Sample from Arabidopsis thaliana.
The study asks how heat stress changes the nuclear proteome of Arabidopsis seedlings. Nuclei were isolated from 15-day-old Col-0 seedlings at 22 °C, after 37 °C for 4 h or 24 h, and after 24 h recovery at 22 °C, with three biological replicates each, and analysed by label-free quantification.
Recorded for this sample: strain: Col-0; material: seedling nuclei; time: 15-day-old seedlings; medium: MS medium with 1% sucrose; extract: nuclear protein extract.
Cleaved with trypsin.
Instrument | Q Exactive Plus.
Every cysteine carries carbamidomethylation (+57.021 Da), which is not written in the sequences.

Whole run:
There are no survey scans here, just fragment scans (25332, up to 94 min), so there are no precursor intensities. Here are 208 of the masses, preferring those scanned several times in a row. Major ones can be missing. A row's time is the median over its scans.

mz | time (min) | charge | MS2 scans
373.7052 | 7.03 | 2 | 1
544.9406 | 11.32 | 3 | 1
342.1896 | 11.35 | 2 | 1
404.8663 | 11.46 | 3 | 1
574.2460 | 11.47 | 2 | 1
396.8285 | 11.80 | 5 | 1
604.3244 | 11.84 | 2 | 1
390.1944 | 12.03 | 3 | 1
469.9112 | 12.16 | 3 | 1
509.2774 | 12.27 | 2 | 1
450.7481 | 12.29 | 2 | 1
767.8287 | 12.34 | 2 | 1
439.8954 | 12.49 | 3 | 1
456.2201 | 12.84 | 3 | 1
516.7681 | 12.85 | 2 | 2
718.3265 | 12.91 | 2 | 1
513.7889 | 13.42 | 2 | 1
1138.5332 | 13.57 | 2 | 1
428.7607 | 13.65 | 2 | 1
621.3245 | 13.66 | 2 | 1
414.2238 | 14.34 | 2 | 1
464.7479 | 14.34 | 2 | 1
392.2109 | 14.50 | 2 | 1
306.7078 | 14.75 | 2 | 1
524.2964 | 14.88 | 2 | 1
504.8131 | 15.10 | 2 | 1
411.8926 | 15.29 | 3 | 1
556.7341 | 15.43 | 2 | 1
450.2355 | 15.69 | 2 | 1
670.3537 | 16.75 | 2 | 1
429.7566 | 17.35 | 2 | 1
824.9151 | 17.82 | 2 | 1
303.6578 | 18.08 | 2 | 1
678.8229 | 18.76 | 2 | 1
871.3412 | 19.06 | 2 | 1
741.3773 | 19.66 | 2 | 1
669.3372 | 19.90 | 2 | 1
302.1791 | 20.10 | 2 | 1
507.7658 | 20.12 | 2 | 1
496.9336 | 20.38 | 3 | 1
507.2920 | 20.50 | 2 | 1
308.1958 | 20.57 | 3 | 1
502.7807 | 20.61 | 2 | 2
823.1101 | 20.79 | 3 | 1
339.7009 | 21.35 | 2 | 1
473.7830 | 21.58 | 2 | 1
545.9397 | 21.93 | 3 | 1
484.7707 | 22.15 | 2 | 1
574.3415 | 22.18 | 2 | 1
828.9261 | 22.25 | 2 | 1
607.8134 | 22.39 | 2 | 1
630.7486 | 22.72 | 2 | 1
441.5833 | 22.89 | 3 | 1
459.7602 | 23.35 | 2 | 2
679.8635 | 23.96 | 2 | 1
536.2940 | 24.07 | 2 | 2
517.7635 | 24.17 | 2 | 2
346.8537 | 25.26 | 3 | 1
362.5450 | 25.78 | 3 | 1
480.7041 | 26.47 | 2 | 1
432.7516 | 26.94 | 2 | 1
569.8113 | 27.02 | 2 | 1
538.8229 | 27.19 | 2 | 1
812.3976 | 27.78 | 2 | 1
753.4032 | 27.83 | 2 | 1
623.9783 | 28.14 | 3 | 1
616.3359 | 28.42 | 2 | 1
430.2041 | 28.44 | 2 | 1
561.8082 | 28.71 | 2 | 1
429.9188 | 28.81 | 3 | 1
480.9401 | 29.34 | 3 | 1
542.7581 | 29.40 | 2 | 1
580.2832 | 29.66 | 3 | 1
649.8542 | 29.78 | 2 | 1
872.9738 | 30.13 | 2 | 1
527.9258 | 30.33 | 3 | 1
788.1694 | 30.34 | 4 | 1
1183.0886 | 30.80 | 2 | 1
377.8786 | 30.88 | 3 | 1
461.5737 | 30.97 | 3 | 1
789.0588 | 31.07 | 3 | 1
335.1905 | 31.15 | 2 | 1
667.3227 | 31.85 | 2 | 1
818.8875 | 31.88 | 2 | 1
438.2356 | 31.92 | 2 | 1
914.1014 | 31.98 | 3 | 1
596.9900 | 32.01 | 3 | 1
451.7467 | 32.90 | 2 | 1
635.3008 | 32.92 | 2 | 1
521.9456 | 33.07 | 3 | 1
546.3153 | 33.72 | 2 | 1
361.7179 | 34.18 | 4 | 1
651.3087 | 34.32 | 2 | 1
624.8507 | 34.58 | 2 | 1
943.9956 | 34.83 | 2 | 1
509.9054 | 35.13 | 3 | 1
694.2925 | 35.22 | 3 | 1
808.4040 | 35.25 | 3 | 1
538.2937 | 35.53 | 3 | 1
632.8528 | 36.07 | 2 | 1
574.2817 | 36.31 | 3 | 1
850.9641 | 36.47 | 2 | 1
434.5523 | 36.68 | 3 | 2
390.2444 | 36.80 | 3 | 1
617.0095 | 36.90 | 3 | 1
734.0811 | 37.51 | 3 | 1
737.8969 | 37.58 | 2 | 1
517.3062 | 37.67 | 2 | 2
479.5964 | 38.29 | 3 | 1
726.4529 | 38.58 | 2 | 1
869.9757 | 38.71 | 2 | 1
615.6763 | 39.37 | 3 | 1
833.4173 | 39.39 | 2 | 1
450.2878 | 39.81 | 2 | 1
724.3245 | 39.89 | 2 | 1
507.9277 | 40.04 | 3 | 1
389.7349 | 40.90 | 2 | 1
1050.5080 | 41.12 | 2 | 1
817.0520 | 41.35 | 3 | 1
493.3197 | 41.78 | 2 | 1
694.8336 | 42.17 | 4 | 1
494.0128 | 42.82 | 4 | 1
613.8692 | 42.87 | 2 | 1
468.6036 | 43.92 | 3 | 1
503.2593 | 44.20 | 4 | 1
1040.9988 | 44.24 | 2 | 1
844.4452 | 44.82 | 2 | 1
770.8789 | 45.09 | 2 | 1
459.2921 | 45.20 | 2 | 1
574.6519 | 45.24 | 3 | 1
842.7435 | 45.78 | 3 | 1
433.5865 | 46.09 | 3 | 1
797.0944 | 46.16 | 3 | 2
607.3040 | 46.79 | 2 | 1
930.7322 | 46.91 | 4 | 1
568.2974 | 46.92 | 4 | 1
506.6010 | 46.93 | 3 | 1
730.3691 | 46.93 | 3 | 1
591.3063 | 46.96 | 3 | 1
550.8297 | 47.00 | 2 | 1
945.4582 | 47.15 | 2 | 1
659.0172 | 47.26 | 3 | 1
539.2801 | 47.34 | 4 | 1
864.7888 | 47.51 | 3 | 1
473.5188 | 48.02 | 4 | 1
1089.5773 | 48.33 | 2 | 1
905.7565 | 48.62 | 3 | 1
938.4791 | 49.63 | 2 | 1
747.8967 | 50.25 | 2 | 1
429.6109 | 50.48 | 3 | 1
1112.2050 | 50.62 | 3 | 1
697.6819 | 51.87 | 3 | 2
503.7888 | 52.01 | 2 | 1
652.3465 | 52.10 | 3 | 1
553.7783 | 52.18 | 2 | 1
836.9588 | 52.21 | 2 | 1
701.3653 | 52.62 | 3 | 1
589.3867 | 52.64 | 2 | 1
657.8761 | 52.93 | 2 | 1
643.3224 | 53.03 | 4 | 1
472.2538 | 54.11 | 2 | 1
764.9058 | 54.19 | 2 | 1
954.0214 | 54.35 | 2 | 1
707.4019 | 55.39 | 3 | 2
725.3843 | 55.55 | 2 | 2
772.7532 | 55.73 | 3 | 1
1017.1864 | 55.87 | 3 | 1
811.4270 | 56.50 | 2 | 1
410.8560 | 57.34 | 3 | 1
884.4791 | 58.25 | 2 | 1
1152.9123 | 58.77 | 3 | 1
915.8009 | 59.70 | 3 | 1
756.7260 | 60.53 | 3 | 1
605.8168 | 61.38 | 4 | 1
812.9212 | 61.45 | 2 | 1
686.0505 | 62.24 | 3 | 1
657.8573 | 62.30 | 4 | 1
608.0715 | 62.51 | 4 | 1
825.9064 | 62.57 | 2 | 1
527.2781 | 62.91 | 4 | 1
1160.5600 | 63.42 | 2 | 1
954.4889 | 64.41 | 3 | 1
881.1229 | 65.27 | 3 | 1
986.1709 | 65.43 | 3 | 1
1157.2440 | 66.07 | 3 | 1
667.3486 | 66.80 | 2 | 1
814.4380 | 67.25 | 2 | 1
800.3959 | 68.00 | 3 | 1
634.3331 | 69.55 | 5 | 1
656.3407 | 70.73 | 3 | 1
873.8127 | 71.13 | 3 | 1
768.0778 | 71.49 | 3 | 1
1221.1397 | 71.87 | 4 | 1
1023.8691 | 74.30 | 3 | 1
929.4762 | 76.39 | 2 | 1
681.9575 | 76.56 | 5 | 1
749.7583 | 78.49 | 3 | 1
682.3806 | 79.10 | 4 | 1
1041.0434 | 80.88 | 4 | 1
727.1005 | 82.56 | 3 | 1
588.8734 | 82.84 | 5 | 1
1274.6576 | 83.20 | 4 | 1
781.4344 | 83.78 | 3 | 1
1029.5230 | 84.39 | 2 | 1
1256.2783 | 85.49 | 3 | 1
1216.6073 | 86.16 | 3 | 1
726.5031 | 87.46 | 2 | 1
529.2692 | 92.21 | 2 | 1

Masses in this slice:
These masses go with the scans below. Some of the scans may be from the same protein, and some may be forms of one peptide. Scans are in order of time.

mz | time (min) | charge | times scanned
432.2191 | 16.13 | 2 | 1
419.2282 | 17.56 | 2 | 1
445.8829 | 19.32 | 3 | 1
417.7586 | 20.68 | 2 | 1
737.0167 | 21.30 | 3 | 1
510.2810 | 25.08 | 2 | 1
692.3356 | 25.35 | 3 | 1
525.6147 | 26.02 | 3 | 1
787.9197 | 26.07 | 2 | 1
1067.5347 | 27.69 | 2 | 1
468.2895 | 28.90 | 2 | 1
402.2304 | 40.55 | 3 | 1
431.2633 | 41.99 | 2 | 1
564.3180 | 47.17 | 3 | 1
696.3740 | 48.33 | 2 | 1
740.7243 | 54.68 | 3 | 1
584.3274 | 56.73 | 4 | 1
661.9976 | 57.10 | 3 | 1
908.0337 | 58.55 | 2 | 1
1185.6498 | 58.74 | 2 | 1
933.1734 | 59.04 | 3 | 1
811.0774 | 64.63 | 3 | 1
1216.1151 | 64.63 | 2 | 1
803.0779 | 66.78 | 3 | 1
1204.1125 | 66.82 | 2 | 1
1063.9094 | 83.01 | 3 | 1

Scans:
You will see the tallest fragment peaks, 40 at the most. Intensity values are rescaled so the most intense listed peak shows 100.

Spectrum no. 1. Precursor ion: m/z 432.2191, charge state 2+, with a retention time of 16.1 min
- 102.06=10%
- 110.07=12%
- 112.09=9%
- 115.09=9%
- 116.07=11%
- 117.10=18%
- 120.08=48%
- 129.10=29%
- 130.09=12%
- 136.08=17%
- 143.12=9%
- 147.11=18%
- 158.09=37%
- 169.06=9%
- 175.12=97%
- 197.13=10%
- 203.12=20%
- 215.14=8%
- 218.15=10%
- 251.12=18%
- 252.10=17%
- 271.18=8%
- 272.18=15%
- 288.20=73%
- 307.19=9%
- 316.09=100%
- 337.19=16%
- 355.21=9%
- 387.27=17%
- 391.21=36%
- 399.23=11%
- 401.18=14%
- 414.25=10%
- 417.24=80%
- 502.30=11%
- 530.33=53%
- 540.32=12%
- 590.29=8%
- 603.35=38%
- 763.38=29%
Peak annotations: 102.06 = a1+ | 112.09 = imm. R-NH3 | 158.09 = y1-NH3+ | 169.06 = b2-H2O+ | 175.12 = y1+ | 271.18 = y2-NH3+ | 288.20 = y2+ | 316.09 = b3-H2O+ | 399.23 = y3-H2O+ | 417.24 = y3+ | 530.33 = y4+
Matches:
  EGM(ox)IELR: 99%
Protein: Expressed protein (At2g44640, O80503)

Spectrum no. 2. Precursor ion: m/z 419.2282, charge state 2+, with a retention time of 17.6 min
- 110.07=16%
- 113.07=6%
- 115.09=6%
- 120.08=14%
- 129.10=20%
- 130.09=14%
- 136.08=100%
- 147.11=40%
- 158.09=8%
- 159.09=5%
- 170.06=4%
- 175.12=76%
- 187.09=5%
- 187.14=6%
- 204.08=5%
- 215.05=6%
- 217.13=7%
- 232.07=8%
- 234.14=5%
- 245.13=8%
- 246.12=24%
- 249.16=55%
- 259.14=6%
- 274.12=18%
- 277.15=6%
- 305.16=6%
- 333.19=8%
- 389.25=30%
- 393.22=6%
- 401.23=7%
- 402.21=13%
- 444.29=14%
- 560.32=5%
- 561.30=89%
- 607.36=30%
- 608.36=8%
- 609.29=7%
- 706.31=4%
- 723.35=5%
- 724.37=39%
Peak annotations: 136.08 = imm. Y | 158.09 = y1-NH3+ | 175.12 = y1+ | 249.16 = a2+ | 277.15 = b2+ | 389.25 = y3+ | 561.30 = y5+ | 724.37 = y6+
Matches:
  LYGDLTR: 70%
  IYGDITR: 25%
The sequence fits with Ile and with Leu.
Protein: Expressed protein (At2g44640, O80503)

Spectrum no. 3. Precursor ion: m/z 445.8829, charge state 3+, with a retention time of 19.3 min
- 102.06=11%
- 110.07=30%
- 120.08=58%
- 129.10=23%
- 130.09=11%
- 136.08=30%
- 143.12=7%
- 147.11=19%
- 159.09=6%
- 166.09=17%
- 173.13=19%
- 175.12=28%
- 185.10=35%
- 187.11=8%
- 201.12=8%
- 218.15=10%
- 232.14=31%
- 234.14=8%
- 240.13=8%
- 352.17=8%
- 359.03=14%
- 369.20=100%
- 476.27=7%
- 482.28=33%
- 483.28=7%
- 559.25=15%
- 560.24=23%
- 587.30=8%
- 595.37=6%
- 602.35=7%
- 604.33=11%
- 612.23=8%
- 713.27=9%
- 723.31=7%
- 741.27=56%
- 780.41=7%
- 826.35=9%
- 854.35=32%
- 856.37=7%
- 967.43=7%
Peak annotations: no ion series assigned
Matches: no confident match

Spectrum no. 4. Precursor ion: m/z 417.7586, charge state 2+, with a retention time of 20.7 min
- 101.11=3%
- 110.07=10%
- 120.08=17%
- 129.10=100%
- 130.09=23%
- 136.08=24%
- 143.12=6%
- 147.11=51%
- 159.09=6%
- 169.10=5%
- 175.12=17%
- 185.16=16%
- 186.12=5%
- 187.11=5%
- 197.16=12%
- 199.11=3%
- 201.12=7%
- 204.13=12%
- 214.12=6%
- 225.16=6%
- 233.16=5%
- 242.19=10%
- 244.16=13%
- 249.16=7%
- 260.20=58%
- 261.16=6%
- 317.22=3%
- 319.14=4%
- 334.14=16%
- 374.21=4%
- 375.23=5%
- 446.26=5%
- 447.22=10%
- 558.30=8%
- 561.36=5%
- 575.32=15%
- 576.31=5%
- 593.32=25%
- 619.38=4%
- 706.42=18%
Peak annotations: 101.11 = a1+ | 120.08 = imm. F | 129.10 = y1-H2O+ | 130.09 = y1-NH3+ | 147.11 = y1+ | 225.16 = b2-NH3+ | 233.16 = LF-CO internal | 242.19 = b2+ | 260.20 = y2+ | 261.16 = LF internal | 334.14 = FAD internal | 375.23 = y3+ | 446.26 = y4+ | 447.22 = LFAD internal | 558.30 = b5-NH3+ | 575.32 = b5+ | 593.32 = y5+ | 706.42 = y6+
Matches:
  KLFADIK: 99%
Protein: Expressed protein (At2g44640, O80503)

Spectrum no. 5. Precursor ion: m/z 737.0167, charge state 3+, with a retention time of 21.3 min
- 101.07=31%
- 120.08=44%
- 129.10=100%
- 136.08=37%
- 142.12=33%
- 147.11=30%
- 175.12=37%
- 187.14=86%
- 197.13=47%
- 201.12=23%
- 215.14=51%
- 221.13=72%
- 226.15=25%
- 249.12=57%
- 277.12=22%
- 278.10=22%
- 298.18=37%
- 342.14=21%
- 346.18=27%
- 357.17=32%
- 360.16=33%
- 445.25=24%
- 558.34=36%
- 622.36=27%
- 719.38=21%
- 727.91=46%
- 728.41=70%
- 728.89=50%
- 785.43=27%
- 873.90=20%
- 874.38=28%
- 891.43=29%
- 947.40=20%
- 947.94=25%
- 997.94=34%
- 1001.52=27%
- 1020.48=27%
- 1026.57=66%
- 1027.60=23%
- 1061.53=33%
Peak annotations: 120.08 = imm. F | 129.10 = y1-H2O+ | 136.08 = imm. Y | 147.11 = y1+ | 187.14 = a2+ | 197.13 = b2-H2O+ | 215.14 = b2+ | 298.18 = b3-H2O+ | 445.25 = b4-H2O+ | 622.36 = y5+ | 785.43 = y6+ | 873.90 = y14++ | 997.94 = y16++ | 1001.52 = y8+
Matches:
  LTTFEDDEKESEYGYVRK: 90%
Protein: V-type proton ATPase catalytic subunit A (VHA-A, O23654)

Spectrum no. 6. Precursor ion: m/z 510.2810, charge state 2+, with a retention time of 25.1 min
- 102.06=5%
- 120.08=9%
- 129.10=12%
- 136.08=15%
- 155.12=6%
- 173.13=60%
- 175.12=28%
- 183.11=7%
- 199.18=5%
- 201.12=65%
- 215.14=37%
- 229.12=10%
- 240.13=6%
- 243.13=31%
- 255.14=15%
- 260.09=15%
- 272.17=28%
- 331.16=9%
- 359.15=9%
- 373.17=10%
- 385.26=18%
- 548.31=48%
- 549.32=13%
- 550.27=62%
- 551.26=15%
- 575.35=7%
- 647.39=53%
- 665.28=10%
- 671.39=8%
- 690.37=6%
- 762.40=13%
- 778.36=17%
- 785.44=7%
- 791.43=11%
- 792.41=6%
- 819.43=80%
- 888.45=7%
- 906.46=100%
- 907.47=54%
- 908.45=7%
Peak annotations: 136.08 = imm. Y | 173.13 = a2+ | 175.12 = y1+ | 183.11 = b2-H2O+ | 201.12 = b2+ | 240.13 = b3-H2O+ | 255.14 = y2-NH3+ | 260.09 = SGD internal | 272.17 = y2+ | 373.17 = b4+ | 385.26 = y3+ | 548.31 = y4+ | 647.39 = y5+ | 762.40 = y6+ | 819.43 = y7+ | 888.45 = y8-H2O+ | 906.46 = y8+
Matches:
  ISGDVYIPR: 99%
Protein: V-type proton ATPase catalytic subunit A (VHA-A, O23654)

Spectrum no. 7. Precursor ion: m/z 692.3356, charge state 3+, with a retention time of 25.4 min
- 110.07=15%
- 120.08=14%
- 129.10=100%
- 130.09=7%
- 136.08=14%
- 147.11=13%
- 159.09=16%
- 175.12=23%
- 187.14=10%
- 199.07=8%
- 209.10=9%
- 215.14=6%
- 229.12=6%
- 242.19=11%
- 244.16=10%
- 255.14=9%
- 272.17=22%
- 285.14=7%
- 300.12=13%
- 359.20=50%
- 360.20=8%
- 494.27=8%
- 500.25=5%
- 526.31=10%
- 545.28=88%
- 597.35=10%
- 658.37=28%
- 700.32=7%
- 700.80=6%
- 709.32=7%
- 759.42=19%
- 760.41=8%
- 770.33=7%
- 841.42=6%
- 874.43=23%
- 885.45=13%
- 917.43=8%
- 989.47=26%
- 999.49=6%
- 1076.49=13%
Peak annotations: 110.07 = imm. H | 120.08 = imm. F | 159.09 = imm. W | 175.12 = y1+ | 187.14 = TL-CO internal | 209.10 = HA internal | 215.14 = TL internal | 242.19 = b2+ | 255.14 = y2-NH3+ | 272.17 = y2+ | 285.14 = FH internal | 359.20 = y3+ | 500.25 = b9++ | 526.31 = b4+ | 545.28 = y4+ | 597.35 = b5+ | 658.37 = y5+ | 700.32 = b13-H2O++ | 700.80 = b13-NH3++ | 709.32 = b13++ | 759.42 = y6+ | 874.43 = y7+ | 885.45 = b8+ | 917.43 = y16++ | 989.47 = y8+ | 999.49 = b9+ | 1076.49 = y9+
Matches:
  KLFHASSNNSDDTLWSPR: 99%
Protein: Expressed protein (At2g44640, O80503)

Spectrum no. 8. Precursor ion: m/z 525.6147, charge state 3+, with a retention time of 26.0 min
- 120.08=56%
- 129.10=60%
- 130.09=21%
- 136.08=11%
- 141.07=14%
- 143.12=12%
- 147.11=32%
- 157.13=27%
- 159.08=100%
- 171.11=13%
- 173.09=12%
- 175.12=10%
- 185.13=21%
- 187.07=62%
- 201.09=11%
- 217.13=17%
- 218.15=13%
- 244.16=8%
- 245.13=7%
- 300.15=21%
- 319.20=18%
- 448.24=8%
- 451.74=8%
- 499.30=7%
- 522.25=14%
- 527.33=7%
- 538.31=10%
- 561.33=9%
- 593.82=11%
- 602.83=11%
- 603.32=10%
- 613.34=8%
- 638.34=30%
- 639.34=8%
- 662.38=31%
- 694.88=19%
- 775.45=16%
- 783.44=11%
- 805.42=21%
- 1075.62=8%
Peak annotations: 129.10 = y1-H2O+ | 130.09 = y1-NH3+ | 147.11 = y1+ | 157.13 = AL-CO internal | 159.08 = a2+ | 173.09 = TA internal | 185.13 = AL internal | 187.07 = b2+ | 201.09 = AE internal | 218.15 = y2+ | 300.15 = b3+ | 319.20 = y3+ | 448.24 = y4+ | 538.31 = y10++ | 561.33 = y5+ | 593.82 = y11-H2O++ | 602.83 = y11++ | 638.34 = y12++ | 662.38 = y6+ | 694.88 = y13++ | 775.45 = y7+ | 1075.62 = y10+
Matches:
  DALAEGDKITLETAK: 99%
Protein: V-type proton ATPase catalytic subunit A (VHA-A, O23654)

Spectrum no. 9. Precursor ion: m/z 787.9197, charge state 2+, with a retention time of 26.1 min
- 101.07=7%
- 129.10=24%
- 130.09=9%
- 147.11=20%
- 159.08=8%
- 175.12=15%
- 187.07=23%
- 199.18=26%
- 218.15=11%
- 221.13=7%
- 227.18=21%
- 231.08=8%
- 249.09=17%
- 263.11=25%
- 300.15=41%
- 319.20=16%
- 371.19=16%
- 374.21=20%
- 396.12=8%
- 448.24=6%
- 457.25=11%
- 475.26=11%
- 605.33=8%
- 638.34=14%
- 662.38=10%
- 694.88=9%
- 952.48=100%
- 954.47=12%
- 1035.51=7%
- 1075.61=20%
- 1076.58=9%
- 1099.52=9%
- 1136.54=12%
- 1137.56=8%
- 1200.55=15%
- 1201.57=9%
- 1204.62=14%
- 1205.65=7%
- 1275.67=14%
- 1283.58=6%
The same neutral mass as scan 8, in a different charge state and at about the same time. Recurring here: scan 8's y1+, y2+, y3+, y4+, y6+, y10+, y12++ and y13++.
Peak annotations: 129.10 = y1-H2O+ | 130.09 = y1-NH3+ | 147.11 = y1+ | 159.08 = a2+ | 187.07 = b2+ | 218.15 = y2+ | 300.15 = b3+ | 319.20 = y3+ | 371.19 = b4+ | 448.24 = y4+ | 638.34 = y12++ | 662.38 = y6+ | 694.88 = y13++ | 1075.61 = y10+ | 1204.62 = y11+ | 1275.67 = y12+
Matches:
  DALAEGDKITLETAK: 99%
Protein: V-type proton ATPase catalytic subunit A (VHA-A, O23654)

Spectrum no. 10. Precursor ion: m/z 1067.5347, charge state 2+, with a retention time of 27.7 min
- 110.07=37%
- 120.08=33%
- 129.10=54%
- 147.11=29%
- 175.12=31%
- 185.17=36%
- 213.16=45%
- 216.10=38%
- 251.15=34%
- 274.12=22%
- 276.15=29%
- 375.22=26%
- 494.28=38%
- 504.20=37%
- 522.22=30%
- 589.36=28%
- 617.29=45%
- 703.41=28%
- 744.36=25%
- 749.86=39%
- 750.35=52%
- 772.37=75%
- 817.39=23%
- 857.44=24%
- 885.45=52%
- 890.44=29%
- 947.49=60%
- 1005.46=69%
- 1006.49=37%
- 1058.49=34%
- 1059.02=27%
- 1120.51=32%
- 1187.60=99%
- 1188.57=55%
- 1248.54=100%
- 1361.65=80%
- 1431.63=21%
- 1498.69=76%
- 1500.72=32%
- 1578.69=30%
Peak annotations: 120.08 = imm. F | 147.11 = y1+ | 185.17 = a2+ | 213.16 = b2+ | 276.15 = y2+ | 375.22 = y3+ | 589.36 = y5+ | 703.41 = b6+ | 890.44 = y8+ | 947.49 = b8+ | 1059.02 = precursor-NH3++ | 1187.60 = y11+ | 1431.63 = y13+ | 1578.69 = y14+
Matches:
  LVSQKFEDPAEGEDTLVEK: 99%
Protein: V-type proton ATPase catalytic subunit A (VHA-A, O23654)

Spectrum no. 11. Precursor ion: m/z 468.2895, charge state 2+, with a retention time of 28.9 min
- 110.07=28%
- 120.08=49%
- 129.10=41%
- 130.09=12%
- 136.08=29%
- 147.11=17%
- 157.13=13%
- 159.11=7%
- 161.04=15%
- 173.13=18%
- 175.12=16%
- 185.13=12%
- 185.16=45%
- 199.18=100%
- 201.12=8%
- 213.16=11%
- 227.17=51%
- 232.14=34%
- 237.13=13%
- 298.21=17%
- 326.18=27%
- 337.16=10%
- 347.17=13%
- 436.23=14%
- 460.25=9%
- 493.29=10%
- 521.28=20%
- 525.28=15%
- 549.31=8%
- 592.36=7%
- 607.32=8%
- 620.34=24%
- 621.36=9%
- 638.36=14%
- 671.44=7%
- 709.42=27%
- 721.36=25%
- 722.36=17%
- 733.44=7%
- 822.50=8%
Peak annotations: 110.07 = imm. H | 199.18 = a2+ | 227.17 = b2+ | 298.21 = b3+ | 326.18 = y3+ | 337.16 = AQH internal | 436.23 = y4-H2O+ | 525.28 = y5+ | 638.36 = y6+
Matches:
  ILALAQHVA: 99%
Protein: Large ribosomal subunit protein uL14mz (HLP, Q93Z17)

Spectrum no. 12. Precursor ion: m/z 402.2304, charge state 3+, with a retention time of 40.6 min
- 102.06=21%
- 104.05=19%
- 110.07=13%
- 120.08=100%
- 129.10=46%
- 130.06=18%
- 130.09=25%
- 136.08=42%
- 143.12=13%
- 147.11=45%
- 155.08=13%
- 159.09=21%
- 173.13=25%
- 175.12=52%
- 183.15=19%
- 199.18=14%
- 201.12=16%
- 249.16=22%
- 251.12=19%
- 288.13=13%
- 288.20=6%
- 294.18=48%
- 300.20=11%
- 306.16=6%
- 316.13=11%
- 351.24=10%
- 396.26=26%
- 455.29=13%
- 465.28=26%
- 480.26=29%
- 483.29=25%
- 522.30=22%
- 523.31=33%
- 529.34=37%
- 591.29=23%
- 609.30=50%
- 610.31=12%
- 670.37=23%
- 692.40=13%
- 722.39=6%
Peak annotations: 102.06 = imm. E | 120.08 = imm. F | 129.10 = y1-H2O+ | 130.09 = y1-NH3+ | 147.11 = y1+ | 155.08 = GP internal | 159.09 = imm. W | 173.13 = IS-CO internal | 201.12 = IS internal | 288.13 = EW-CO internal | 294.18 = y2+ | 316.13 = EW internal | 396.26 = b4+ | 465.28 = b5-H2O+ | 480.26 = y3+ | 483.29 = b5+ | 591.29 = y4-H2O+ | 609.30 = y4+ | 722.39 = y5+
Matches:
  KGPISIEWFK: 99%
Protein: Acetyl-coenzyme A synthetase, chloroplastic/glyoxysomal (ACS, B9DGD6)

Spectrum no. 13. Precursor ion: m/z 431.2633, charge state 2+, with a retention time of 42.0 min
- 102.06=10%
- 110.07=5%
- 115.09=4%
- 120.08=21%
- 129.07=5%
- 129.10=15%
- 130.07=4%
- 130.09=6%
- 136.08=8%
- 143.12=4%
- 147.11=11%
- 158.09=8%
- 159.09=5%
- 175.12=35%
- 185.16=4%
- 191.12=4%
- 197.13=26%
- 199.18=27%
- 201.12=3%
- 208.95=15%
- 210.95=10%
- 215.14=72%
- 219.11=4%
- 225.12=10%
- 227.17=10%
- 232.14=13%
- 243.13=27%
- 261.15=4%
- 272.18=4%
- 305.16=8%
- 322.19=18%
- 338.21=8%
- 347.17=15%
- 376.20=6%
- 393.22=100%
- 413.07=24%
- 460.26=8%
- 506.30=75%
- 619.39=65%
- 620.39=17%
Peak annotations: 102.06 = a1+ | 120.08 = imm. F | 158.09 = y1-NH3+ | 175.12 = y1+ | 191.12 = AF-CO internal | 199.18 = LL-CO internal | 215.14 = a2+ | 219.11 = AF internal | 225.12 = b2-H2O+ | 227.17 = LL internal | 243.13 = b2+ | 305.16 = y2-NH3+ | 322.19 = y2+ | 338.21 = b3-H2O+ | 376.20 = y3-NH3+ | 393.22 = y3+ | 506.30 = y4+ | 619.39 = y5+
Matches:
  ELLIAFR: 98%
Protein: Protein argonaute 1 (AGO1, O04379) (or a close relative)

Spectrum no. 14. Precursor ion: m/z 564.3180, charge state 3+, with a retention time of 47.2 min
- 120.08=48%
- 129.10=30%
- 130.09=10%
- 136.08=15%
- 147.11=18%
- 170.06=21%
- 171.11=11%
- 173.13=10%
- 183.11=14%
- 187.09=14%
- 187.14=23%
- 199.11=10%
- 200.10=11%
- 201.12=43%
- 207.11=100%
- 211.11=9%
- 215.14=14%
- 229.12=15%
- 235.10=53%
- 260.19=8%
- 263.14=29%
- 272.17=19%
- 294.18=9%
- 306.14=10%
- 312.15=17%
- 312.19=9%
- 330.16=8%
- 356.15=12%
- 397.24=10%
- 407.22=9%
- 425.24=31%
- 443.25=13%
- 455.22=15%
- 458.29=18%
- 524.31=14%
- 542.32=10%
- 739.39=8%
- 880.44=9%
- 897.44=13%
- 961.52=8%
Peak annotations: 120.08 = imm. F | 129.10 = y1-H2O+ | 130.09 = y1-NH3+ | 147.11 = y1+ | 207.11 = a2+ | 235.10 = b2+ | 260.19 = y2+ | 306.14 = b3+ | 312.19 = PTL internal | 458.29 = y4+ | 961.52 = y8+
Matches:
  SFAPTLIDM(ox)LKPTIK: 90%
Protein: Aldehyde dehydrogenase family 3 member F1 (ALDH3F1, Q70E96)

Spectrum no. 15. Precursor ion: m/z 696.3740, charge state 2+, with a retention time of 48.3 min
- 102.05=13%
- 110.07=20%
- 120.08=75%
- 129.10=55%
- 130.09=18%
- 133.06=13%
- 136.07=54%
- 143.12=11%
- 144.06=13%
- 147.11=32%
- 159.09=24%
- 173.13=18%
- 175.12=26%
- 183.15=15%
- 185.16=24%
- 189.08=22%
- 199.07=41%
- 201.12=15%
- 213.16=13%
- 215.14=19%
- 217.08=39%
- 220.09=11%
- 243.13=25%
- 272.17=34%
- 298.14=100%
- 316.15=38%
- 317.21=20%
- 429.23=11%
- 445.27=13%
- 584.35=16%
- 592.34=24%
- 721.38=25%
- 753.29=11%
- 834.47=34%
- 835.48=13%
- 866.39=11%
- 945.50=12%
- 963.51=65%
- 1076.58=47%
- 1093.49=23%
Peak annotations: 102.05 = imm. E | 120.08 = imm. F | 129.10 = y1-H2O+ | 130.09 = y1-NH3+ | 147.11 = y1+ | 173.13 = TV-CO internal | 185.16 = VI-CO internal | 189.08 = a2+ | 199.07 = b2-H2O+ | 201.12 = TV internal | 213.16 = VI internal | 215.14 = IE-CO internal | 217.08 = b2+ | 243.13 = IE internal | 298.14 = b3-H2O+ | 316.15 = b3+ | 317.21 = y3+ | 429.23 = b4+ | 445.27 = y4+ | 592.34 = y5+ | 721.38 = y6+ | 834.47 = y7+ | 945.50 = y8-H2O+ | 963.51 = y8+ | 1076.58 = y9+
Matches:
  DTVIELEFQGIK: 99%
Protein: V-type proton ATPase catalytic subunit A (VHA-A, O23654)

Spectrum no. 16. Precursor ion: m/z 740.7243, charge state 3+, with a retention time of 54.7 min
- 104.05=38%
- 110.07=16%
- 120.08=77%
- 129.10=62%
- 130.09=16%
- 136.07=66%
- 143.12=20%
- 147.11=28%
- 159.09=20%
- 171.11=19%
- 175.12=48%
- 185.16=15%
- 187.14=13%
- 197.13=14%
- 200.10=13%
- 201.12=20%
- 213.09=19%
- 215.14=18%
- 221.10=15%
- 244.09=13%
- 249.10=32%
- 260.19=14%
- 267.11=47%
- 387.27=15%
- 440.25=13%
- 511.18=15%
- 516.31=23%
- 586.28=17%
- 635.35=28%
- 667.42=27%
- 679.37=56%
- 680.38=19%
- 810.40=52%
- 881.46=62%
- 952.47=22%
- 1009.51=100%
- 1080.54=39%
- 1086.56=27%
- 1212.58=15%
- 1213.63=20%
Peak annotations: 104.05 = imm. M | 136.07 = imm. Y | 143.12 = VA-CO internal | 171.11 = VA internal | 175.12 = y1+ | 197.13 = PV internal | 200.10 = AGA internal | 244.09 = ADG internal | 387.27 = y3+ | 516.31 = y4+ | 667.42 = b7+ | 679.37 = y5+ | 881.46 = y7+ | 952.47 = y8+ | 1009.51 = y9+ | 1080.54 = y10+
Matches:
  KVSGPVVVADGMAGAAMYELVR: 90%
Protein: V-type proton ATPase catalytic subunit A (VHA-A, O23654)

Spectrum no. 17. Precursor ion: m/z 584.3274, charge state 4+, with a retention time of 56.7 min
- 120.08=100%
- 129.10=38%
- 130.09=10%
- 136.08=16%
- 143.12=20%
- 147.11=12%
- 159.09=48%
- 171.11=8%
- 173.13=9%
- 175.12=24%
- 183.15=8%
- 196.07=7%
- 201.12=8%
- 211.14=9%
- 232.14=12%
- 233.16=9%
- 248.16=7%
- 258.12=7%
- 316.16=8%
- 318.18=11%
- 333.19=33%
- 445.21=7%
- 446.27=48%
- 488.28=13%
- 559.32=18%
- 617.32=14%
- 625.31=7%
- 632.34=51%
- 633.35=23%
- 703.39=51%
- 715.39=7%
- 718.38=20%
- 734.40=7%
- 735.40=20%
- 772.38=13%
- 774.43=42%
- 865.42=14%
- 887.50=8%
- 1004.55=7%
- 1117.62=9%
Peak annotations: 143.12 = GI-CO internal | 159.09 = imm. W | 171.11 = GI internal | 173.13 = IS-CO internal | 175.12 = y1+ | 201.12 = IS internal | 232.14 = y2+ | 258.12 = AW internal | 316.16 = y3-NH3+ | 333.19 = y3+ | 446.27 = y4+ | 559.32 = b11++ | 632.34 = y5+ | 703.39 = y6+ | 715.39 = b15-H2O++ | 774.43 = y7+ | 887.50 = y8+ | 1004.55 = b10+ | 1117.62 = b11+
Matches:
  LKEPHAAISGIVGSSLAAWITGR: 90%
Protein: Expressed protein (At2g44640, O80503)

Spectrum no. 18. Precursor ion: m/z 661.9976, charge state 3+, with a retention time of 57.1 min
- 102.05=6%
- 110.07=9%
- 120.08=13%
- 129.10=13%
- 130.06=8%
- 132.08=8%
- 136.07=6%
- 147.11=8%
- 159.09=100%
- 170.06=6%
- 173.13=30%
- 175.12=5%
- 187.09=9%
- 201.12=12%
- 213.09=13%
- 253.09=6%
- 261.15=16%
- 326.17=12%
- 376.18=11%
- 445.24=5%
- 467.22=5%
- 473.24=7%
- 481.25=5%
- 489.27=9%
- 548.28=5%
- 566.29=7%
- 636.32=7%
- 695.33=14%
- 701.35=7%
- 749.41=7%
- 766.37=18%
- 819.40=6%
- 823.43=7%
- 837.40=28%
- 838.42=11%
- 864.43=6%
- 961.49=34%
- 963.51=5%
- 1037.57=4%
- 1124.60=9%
Peak annotations: 102.05 = imm. E | 110.07 = imm. H | 120.08 = imm. F | 129.10 = y1-H2O+ | 147.11 = y1+ | 159.09 = imm. W | 173.13 = TV-CO internal | 201.12 = TV internal | 213.09 = PD internal | 253.09 = b2+ | 261.15 = y2+ | 326.17 = PDL internal | 376.18 = y3+ | 467.22 = b4+ | 473.24 = PDLF internal | 481.25 = y8++ | 489.27 = y4+ | 548.28 = b5-H2O+ | 566.29 = b5+ | 636.32 = y5+ | 695.33 = b6+ | 749.41 = y6+ | 766.37 = b7+ | 819.40 = b8-H2O+ | 837.40 = b8+ | 864.43 = y7+ | 961.49 = y8+
Matches:
  HDLTVEAAWPDLFLDNK: 99%
Protein: Expressed protein (At2g44640, O80503)

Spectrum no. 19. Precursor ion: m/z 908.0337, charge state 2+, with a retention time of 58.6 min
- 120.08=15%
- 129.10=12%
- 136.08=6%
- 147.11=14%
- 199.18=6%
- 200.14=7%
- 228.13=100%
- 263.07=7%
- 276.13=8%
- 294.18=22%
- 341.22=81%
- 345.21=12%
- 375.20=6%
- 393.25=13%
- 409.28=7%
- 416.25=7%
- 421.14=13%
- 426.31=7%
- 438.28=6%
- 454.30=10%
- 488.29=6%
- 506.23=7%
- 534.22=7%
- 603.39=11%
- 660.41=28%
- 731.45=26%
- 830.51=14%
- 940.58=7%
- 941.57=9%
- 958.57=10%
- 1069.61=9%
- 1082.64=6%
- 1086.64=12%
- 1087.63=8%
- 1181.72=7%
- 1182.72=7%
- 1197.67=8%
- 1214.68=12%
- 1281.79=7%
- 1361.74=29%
Peak annotations: 120.08 = imm. F | 129.10 = y1-H2O+ | 147.11 = y1+ | 200.14 = a2+ | 228.13 = b2+ | 276.13 = FQ internal | 294.18 = y2+ | 341.22 = b3+ | 393.25 = y3+ | 426.31 = a4+ | 454.30 = b4+ | 488.29 = NLIF internal | 603.39 = y5+ | 660.41 = y6+ | 731.45 = y7+ | 830.51 = y8+ | 958.57 = y9+ | 1069.61 = y10-NH3+ | 1086.64 = y10+ | 1197.67 = y11-NH3+ | 1214.68 = y11+ | 1361.74 = y12+
Matches:
  LNLIFQQQVAGPIVFK: 99%
Protein: Expressed protein (At2g44640, O80503)

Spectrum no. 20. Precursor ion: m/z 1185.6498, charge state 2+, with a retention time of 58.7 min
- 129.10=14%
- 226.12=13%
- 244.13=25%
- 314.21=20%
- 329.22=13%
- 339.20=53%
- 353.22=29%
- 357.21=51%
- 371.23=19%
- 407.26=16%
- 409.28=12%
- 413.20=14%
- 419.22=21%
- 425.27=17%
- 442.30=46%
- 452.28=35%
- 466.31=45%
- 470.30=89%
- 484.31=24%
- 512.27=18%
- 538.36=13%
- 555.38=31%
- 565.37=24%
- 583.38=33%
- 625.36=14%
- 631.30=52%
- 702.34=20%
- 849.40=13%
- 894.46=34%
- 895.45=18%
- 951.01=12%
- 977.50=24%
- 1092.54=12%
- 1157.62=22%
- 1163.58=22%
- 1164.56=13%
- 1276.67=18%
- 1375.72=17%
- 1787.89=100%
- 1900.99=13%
Peak annotations: 129.10 = a2+ | 226.12 = b3-H2O+ | 244.13 = b3+ | 314.21 = SLL internal | 329.22 = a4+ | 339.20 = b4-H2O+ | 357.21 = b4+ | 413.20 = PTDV internal | 419.22 = y4+ | 452.28 = b5-H2O+ | 470.30 = b5+ | 512.27 = PTDVV internal | 555.38 = a6+ | 565.37 = b6-H2O+ | 583.38 = b6+ | 625.36 = PTDVVI internal | 631.30 = y6+ | 702.34 = y7+ | 849.40 = y8+ | 894.46 = y17++ | 951.01 = y18++ | 977.50 = y9+ | 1092.54 = y10+ | 1163.58 = y11+ | 1276.67 = y12+ | 1375.72 = y13+ | 1787.89 = y17+ | 1900.99 = y18+
Matches:
  GVSLLLPTDVVIADKFAPDANSK: 99%
Protein: Phosphoglycerate kinase 2, chloroplastic (At1g56190, P50318) (or a close relative)

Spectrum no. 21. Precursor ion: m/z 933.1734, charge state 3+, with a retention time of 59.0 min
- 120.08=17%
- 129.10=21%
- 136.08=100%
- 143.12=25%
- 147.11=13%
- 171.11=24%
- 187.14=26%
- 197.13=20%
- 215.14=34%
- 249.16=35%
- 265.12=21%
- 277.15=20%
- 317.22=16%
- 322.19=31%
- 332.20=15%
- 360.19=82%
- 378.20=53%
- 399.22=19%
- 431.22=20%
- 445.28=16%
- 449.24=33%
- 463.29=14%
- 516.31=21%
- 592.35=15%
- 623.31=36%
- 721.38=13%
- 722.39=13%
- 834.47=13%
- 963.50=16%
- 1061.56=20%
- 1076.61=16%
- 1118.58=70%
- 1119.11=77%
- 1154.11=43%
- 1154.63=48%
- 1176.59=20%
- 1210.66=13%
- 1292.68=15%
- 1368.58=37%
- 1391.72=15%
Relative to scan 15, this peptide measures about 1405.76 Da heavier. The peaks in common include scan 15's y1+, y3+, y4+, y5+, y6+, y7+, y8+ and y9+.
Peak annotations: 120.08 = imm. F | 129.10 = y1-H2O+ | 136.08 = imm. Y | 143.12 = GI-CO internal | 147.11 = y1+ | 171.11 = GI internal | 187.14 = a2+ | 197.13 = b2-H2O+ | 215.14 = b2+ | 249.16 = YI-CO internal | 265.12 = TY internal | 277.15 = YI internal | 317.22 = y3+ | 360.19 = b3-H2O+ | 378.20 = b3+ | 445.28 = y4+ | 449.24 = TYIA internal | 592.35 = y5+ | 721.38 = y6+ | 834.47 = y7+ | 963.50 = y8+ | 1061.56 = y19-NH3++ | 1076.61 = y9+ | 1118.58 = y20++ | 1154.11 = y21++ | 1210.66 = y22++ | 1391.72 = y12+
Matches:
  ITYIAPAGQYSLKDTVIELEFQGIK: 99%
Protein: V-type proton ATPase catalytic subunit A (VHA-A, O23654)

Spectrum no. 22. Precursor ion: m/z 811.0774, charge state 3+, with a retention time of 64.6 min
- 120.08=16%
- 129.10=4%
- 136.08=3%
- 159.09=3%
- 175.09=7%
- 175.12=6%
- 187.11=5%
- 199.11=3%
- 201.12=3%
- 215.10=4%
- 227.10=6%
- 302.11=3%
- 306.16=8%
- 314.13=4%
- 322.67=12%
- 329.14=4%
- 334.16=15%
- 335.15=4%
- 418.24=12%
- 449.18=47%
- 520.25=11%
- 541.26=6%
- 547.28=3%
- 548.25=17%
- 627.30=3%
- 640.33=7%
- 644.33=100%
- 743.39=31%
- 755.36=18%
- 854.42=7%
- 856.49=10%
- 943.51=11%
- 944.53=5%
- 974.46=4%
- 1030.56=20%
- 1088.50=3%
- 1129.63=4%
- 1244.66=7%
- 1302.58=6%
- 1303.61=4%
Peak annotations: 120.08 = imm. F | 159.09 = imm. W | 175.12 = y1+ | 187.11 = VS internal | 199.11 = PE-CO internal | 201.12 = SL internal | 215.10 = DV internal | 227.10 = PE internal | 302.11 = WD internal | 306.16 = a2+ | 314.13 = PES internal | 322.67 = y6++ | 329.14 = NVD internal | 334.16 = b2+ | 418.24 = y4+ | 449.18 = b3+ | 520.25 = a4+ | 541.26 = PESLN internal | 547.28 = y5+ | 548.25 = b4+ | 627.30 = b5-H2O+ | 644.33 = y6+ | 743.39 = y7+ | 856.49 = y8+ | 943.51 = y9+ | 974.46 = b8+ | 1030.56 = y10+ | 1088.50 = b9+ | 1129.63 = y11+ | 1244.66 = y12+ | 1302.58 = b11+
Matches:
  FWDVPESLNVDVSSLVPESGVR: 99%
Protein: Expressed protein (At2g44640, O80503)

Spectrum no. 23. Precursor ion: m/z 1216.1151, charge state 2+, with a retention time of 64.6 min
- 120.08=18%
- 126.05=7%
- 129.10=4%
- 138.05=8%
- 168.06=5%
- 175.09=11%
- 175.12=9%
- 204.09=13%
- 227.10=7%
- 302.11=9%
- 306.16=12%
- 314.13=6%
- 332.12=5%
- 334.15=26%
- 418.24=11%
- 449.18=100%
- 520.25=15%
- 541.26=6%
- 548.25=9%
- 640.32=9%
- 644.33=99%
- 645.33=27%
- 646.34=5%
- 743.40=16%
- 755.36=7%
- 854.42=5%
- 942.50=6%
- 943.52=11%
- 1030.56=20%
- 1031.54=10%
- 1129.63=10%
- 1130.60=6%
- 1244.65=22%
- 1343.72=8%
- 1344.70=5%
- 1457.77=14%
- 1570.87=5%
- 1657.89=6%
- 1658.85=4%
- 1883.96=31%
The same neutral mass as scan 22, at another charge and at about the same time. The peaks in common include that scan's y1+, y4+, y6+, y7+, y9+, y10+, y11+ and y12+.
Peak annotations: 120.08 = imm. F | 175.12 = y1+ | 227.10 = PE internal | 302.11 = WD internal | 306.16 = a2+ | 314.13 = PES internal | 334.15 = b2+ | 418.24 = y4+ | 449.18 = b3+ | 520.25 = a4+ | 548.25 = b4+ | 644.33 = y6+ | 743.40 = y7+ | 942.50 = y18++ | 943.52 = y9+ | 1030.56 = y10+ | 1129.63 = y11+ | 1244.65 = y12+ | 1343.72 = y13+ | 1457.77 = y14+ | 1570.87 = y15+ | 1657.89 = y16+ | 1883.96 = y18+
Matches:
  FWDVPESLNVDVSSLVPESGVR: 99%
Protein: Expressed protein (At2g44640, O80503)

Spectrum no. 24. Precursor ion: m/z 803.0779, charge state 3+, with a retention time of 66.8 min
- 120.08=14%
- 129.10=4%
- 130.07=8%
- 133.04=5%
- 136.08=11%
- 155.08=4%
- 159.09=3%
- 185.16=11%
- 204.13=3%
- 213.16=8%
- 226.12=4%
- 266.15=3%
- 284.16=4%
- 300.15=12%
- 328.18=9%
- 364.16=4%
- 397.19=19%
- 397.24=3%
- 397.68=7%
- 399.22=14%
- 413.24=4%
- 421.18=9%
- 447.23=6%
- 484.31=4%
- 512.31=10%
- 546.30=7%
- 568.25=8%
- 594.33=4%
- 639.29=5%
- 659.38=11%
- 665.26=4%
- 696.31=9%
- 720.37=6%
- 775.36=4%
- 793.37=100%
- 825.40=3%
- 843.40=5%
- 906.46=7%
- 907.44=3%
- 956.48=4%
Peak annotations: 120.08 = imm. F | 129.10 = y1-H2O+ | 133.04 = imm. C(cam) | 155.08 = PG internal | 185.16 = a2+ | 204.13 = y2+ | 213.16 = b2+ | 226.12 = PGA internal | 266.15 = PSV-H2O internal | 284.16 = PSV internal | 300.15 = LDA internal | 328.18 = b3+ | 364.16 = y3+ | 397.19 = y8++ | 399.22 = b4+ | 413.24 = LDAL internal | 421.18 = y4+ | 447.23 = DALF internal | 484.31 = a5+ | 512.31 = b5+ | 568.25 = y5+ | 639.29 = y6+ | 659.38 = b6+ | 696.31 = y7+ | 793.37 = y8+ | 906.46 = y9+
Matches:
  VLDALFPSVLGGTCAIPGAFGCGK: 99%
Protein: V-type proton ATPase catalytic subunit A (VHA-A, O23654)

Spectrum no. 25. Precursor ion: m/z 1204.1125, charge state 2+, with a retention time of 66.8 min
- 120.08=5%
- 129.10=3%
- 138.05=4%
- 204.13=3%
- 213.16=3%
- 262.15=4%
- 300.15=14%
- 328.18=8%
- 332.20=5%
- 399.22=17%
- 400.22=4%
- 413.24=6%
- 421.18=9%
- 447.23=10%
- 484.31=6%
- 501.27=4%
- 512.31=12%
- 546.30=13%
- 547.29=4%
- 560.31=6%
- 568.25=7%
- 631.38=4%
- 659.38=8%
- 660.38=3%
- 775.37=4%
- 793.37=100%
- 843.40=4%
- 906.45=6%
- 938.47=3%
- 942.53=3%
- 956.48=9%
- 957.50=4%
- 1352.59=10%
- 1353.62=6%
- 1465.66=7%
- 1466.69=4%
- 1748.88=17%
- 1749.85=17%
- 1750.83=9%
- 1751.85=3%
Same neutral mass as scan 24, at another charge and at about the same time. Recurring here: scan 24's b4+, b5+, b6+, y2+, y4+, y5+, y8+ and y9+.
Peak annotations: 120.08 = imm. F | 129.10 = y1-H2O+ | 204.13 = y2+ | 213.16 = b2+ | 300.15 = LDA internal | 328.18 = b3+ | 332.20 = ALF internal | 399.22 = b4+ | 413.24 = LDAL internal | 421.18 = y4+ | 447.23 = DALF internal | 484.31 = a5+ | 512.31 = b5+ | 568.25 = y5+ | 631.38 = a6+ | 659.38 = b6+ | 793.37 = y8+ | 906.45 = y9+ | 942.53 = b9+ | 1352.59 = y14+ | 1748.88 = y18+
Matches:
  VLDALFPSVLGGTCAIPGAFGCGK: 99%
Protein: V-type proton ATPase catalytic subunit A (VHA-A, O23654)

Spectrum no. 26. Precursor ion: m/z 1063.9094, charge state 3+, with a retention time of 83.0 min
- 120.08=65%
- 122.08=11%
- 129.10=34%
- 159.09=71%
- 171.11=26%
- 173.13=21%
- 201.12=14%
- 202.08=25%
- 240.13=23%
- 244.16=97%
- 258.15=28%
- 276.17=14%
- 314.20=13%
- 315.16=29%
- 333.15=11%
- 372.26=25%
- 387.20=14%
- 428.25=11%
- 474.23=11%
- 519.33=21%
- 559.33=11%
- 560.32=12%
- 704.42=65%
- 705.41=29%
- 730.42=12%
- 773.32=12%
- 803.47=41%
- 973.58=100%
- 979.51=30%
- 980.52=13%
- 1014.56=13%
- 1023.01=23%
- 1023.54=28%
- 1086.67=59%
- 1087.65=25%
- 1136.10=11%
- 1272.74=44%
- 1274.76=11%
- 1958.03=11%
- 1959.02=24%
Peak annotations: 120.08 = imm. F | 129.10 = y1-H2O+ | 159.09 = imm. W | 171.11 = b2+ | 173.13 = SL-CO internal | 201.12 = SL internal | 240.13 = b3-H2O+ | 244.16 = y2+ | 258.15 = b3+ | 276.17 = FK internal | 314.20 = SLL internal | 315.16 = SLN internal | 333.15 = GQF internal | 372.26 = y3+ | 387.20 = b4-H2O+ | 428.25 = LNSL internal | 474.23 = b5-H2O+ | 519.33 = y4+ | 704.42 = y6+ | 803.47 = y7+ | 973.58 = y9+ | 979.51 = y17++ | 1014.56 = b10-H2O+ | 1023.01 = y18++ | 1086.67 = y10+ | 1136.10 = y20++ | 1272.74 = y11+ | 1958.03 = y17+
Matches:
  LGSFSLNSLLLSPSSNNWWLGLVGQFKPK: 90%
Protein: Expressed protein (At2g44640, O80503)

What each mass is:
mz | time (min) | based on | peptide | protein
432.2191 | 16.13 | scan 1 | EGM(ox)IELR | Expressed protein (O80503)
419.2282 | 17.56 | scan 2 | LYGDLTR (I or L uncertain) | Expressed protein (O80503)
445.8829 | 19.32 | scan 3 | no label | -
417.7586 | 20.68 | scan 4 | KLFADIK | Expressed protein (O80503)
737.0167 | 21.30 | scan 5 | LTTFEDDEKESEYGYVRK | VHA-A
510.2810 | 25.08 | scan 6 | ISGDVYIPR | VHA-A
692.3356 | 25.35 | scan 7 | KLFHASSNNSDDTLWSPR | Expressed protein (O80503)
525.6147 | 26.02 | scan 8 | DALAEGDKITLETAK | VHA-A
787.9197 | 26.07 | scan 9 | DALAEGDKITLETAK | VHA-A
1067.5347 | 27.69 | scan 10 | LVSQKFEDPAEGEDTLVEK | VHA-A
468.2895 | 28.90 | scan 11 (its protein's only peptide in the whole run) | ILALAQHVA | HLP (rests on one peptide)
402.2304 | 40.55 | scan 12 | KGPISIEWFK | ACS
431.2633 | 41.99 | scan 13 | ELLIAFR | AGO1 (or a close relative)
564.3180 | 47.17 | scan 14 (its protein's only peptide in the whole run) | SFAPTLIDM(ox)LKPTIK | ALDH3F1 (rests on one peptide)
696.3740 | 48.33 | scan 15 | DTVIELEFQGIK | VHA-A
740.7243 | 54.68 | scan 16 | KVSGPVVVADGMAGAAMYELVR | VHA-A
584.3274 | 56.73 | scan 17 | LKEPHAAISGIVGSSLAAWITGR | Expressed protein (O80503)
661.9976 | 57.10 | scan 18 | HDLTVEAAWPDLFLDNK | Expressed protein (O80503)
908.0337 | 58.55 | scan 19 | LNLIFQQQVAGPIVFK | Expressed protein (O80503)
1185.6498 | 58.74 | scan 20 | GVSLLLPTDVVIADKFAPDANSK | At1g56190 (or a close relative)
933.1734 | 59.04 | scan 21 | ITYIAPAGQYSLKDTVIELEFQGIK | VHA-A
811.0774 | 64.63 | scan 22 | FWDVPESLNVDVSSLVPESGVR | Expressed protein (O80503)
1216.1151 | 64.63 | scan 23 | FWDVPESLNVDVSSLVPESGVR | Expressed protein (O80503)
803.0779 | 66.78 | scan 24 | VLDALFPSVLGGTCAIPGAFGCGK | VHA-A
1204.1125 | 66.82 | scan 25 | VLDALFPSVLGGTCAIPGAFGCGK | VHA-A
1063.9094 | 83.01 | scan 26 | LGSFSLNSLLLSPSSNNWWLGLVGQFKPK | Expressed protein (O80503)

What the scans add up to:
- Scans 1, 2, 4, 7, 17, 18, 19, 22, 23 and 26: 9 peptides of Expressed protein (At2g44640, O80503). These scans cover residues 74-109, 178-194, 197-218, 291-313, 345-351, 367-400 and 441-447 of its 451 residues.
- Scans 5, 6, 8, 9, 10, 15, 16, 21, 24 and 25: 8 peptides of V-type proton ATPase catalytic subunit A (VHA-A, O23654). These scans cover residues 9-47, 115-123, 178-202, 235-258, 502-516 and 585-603 of its 623 residues.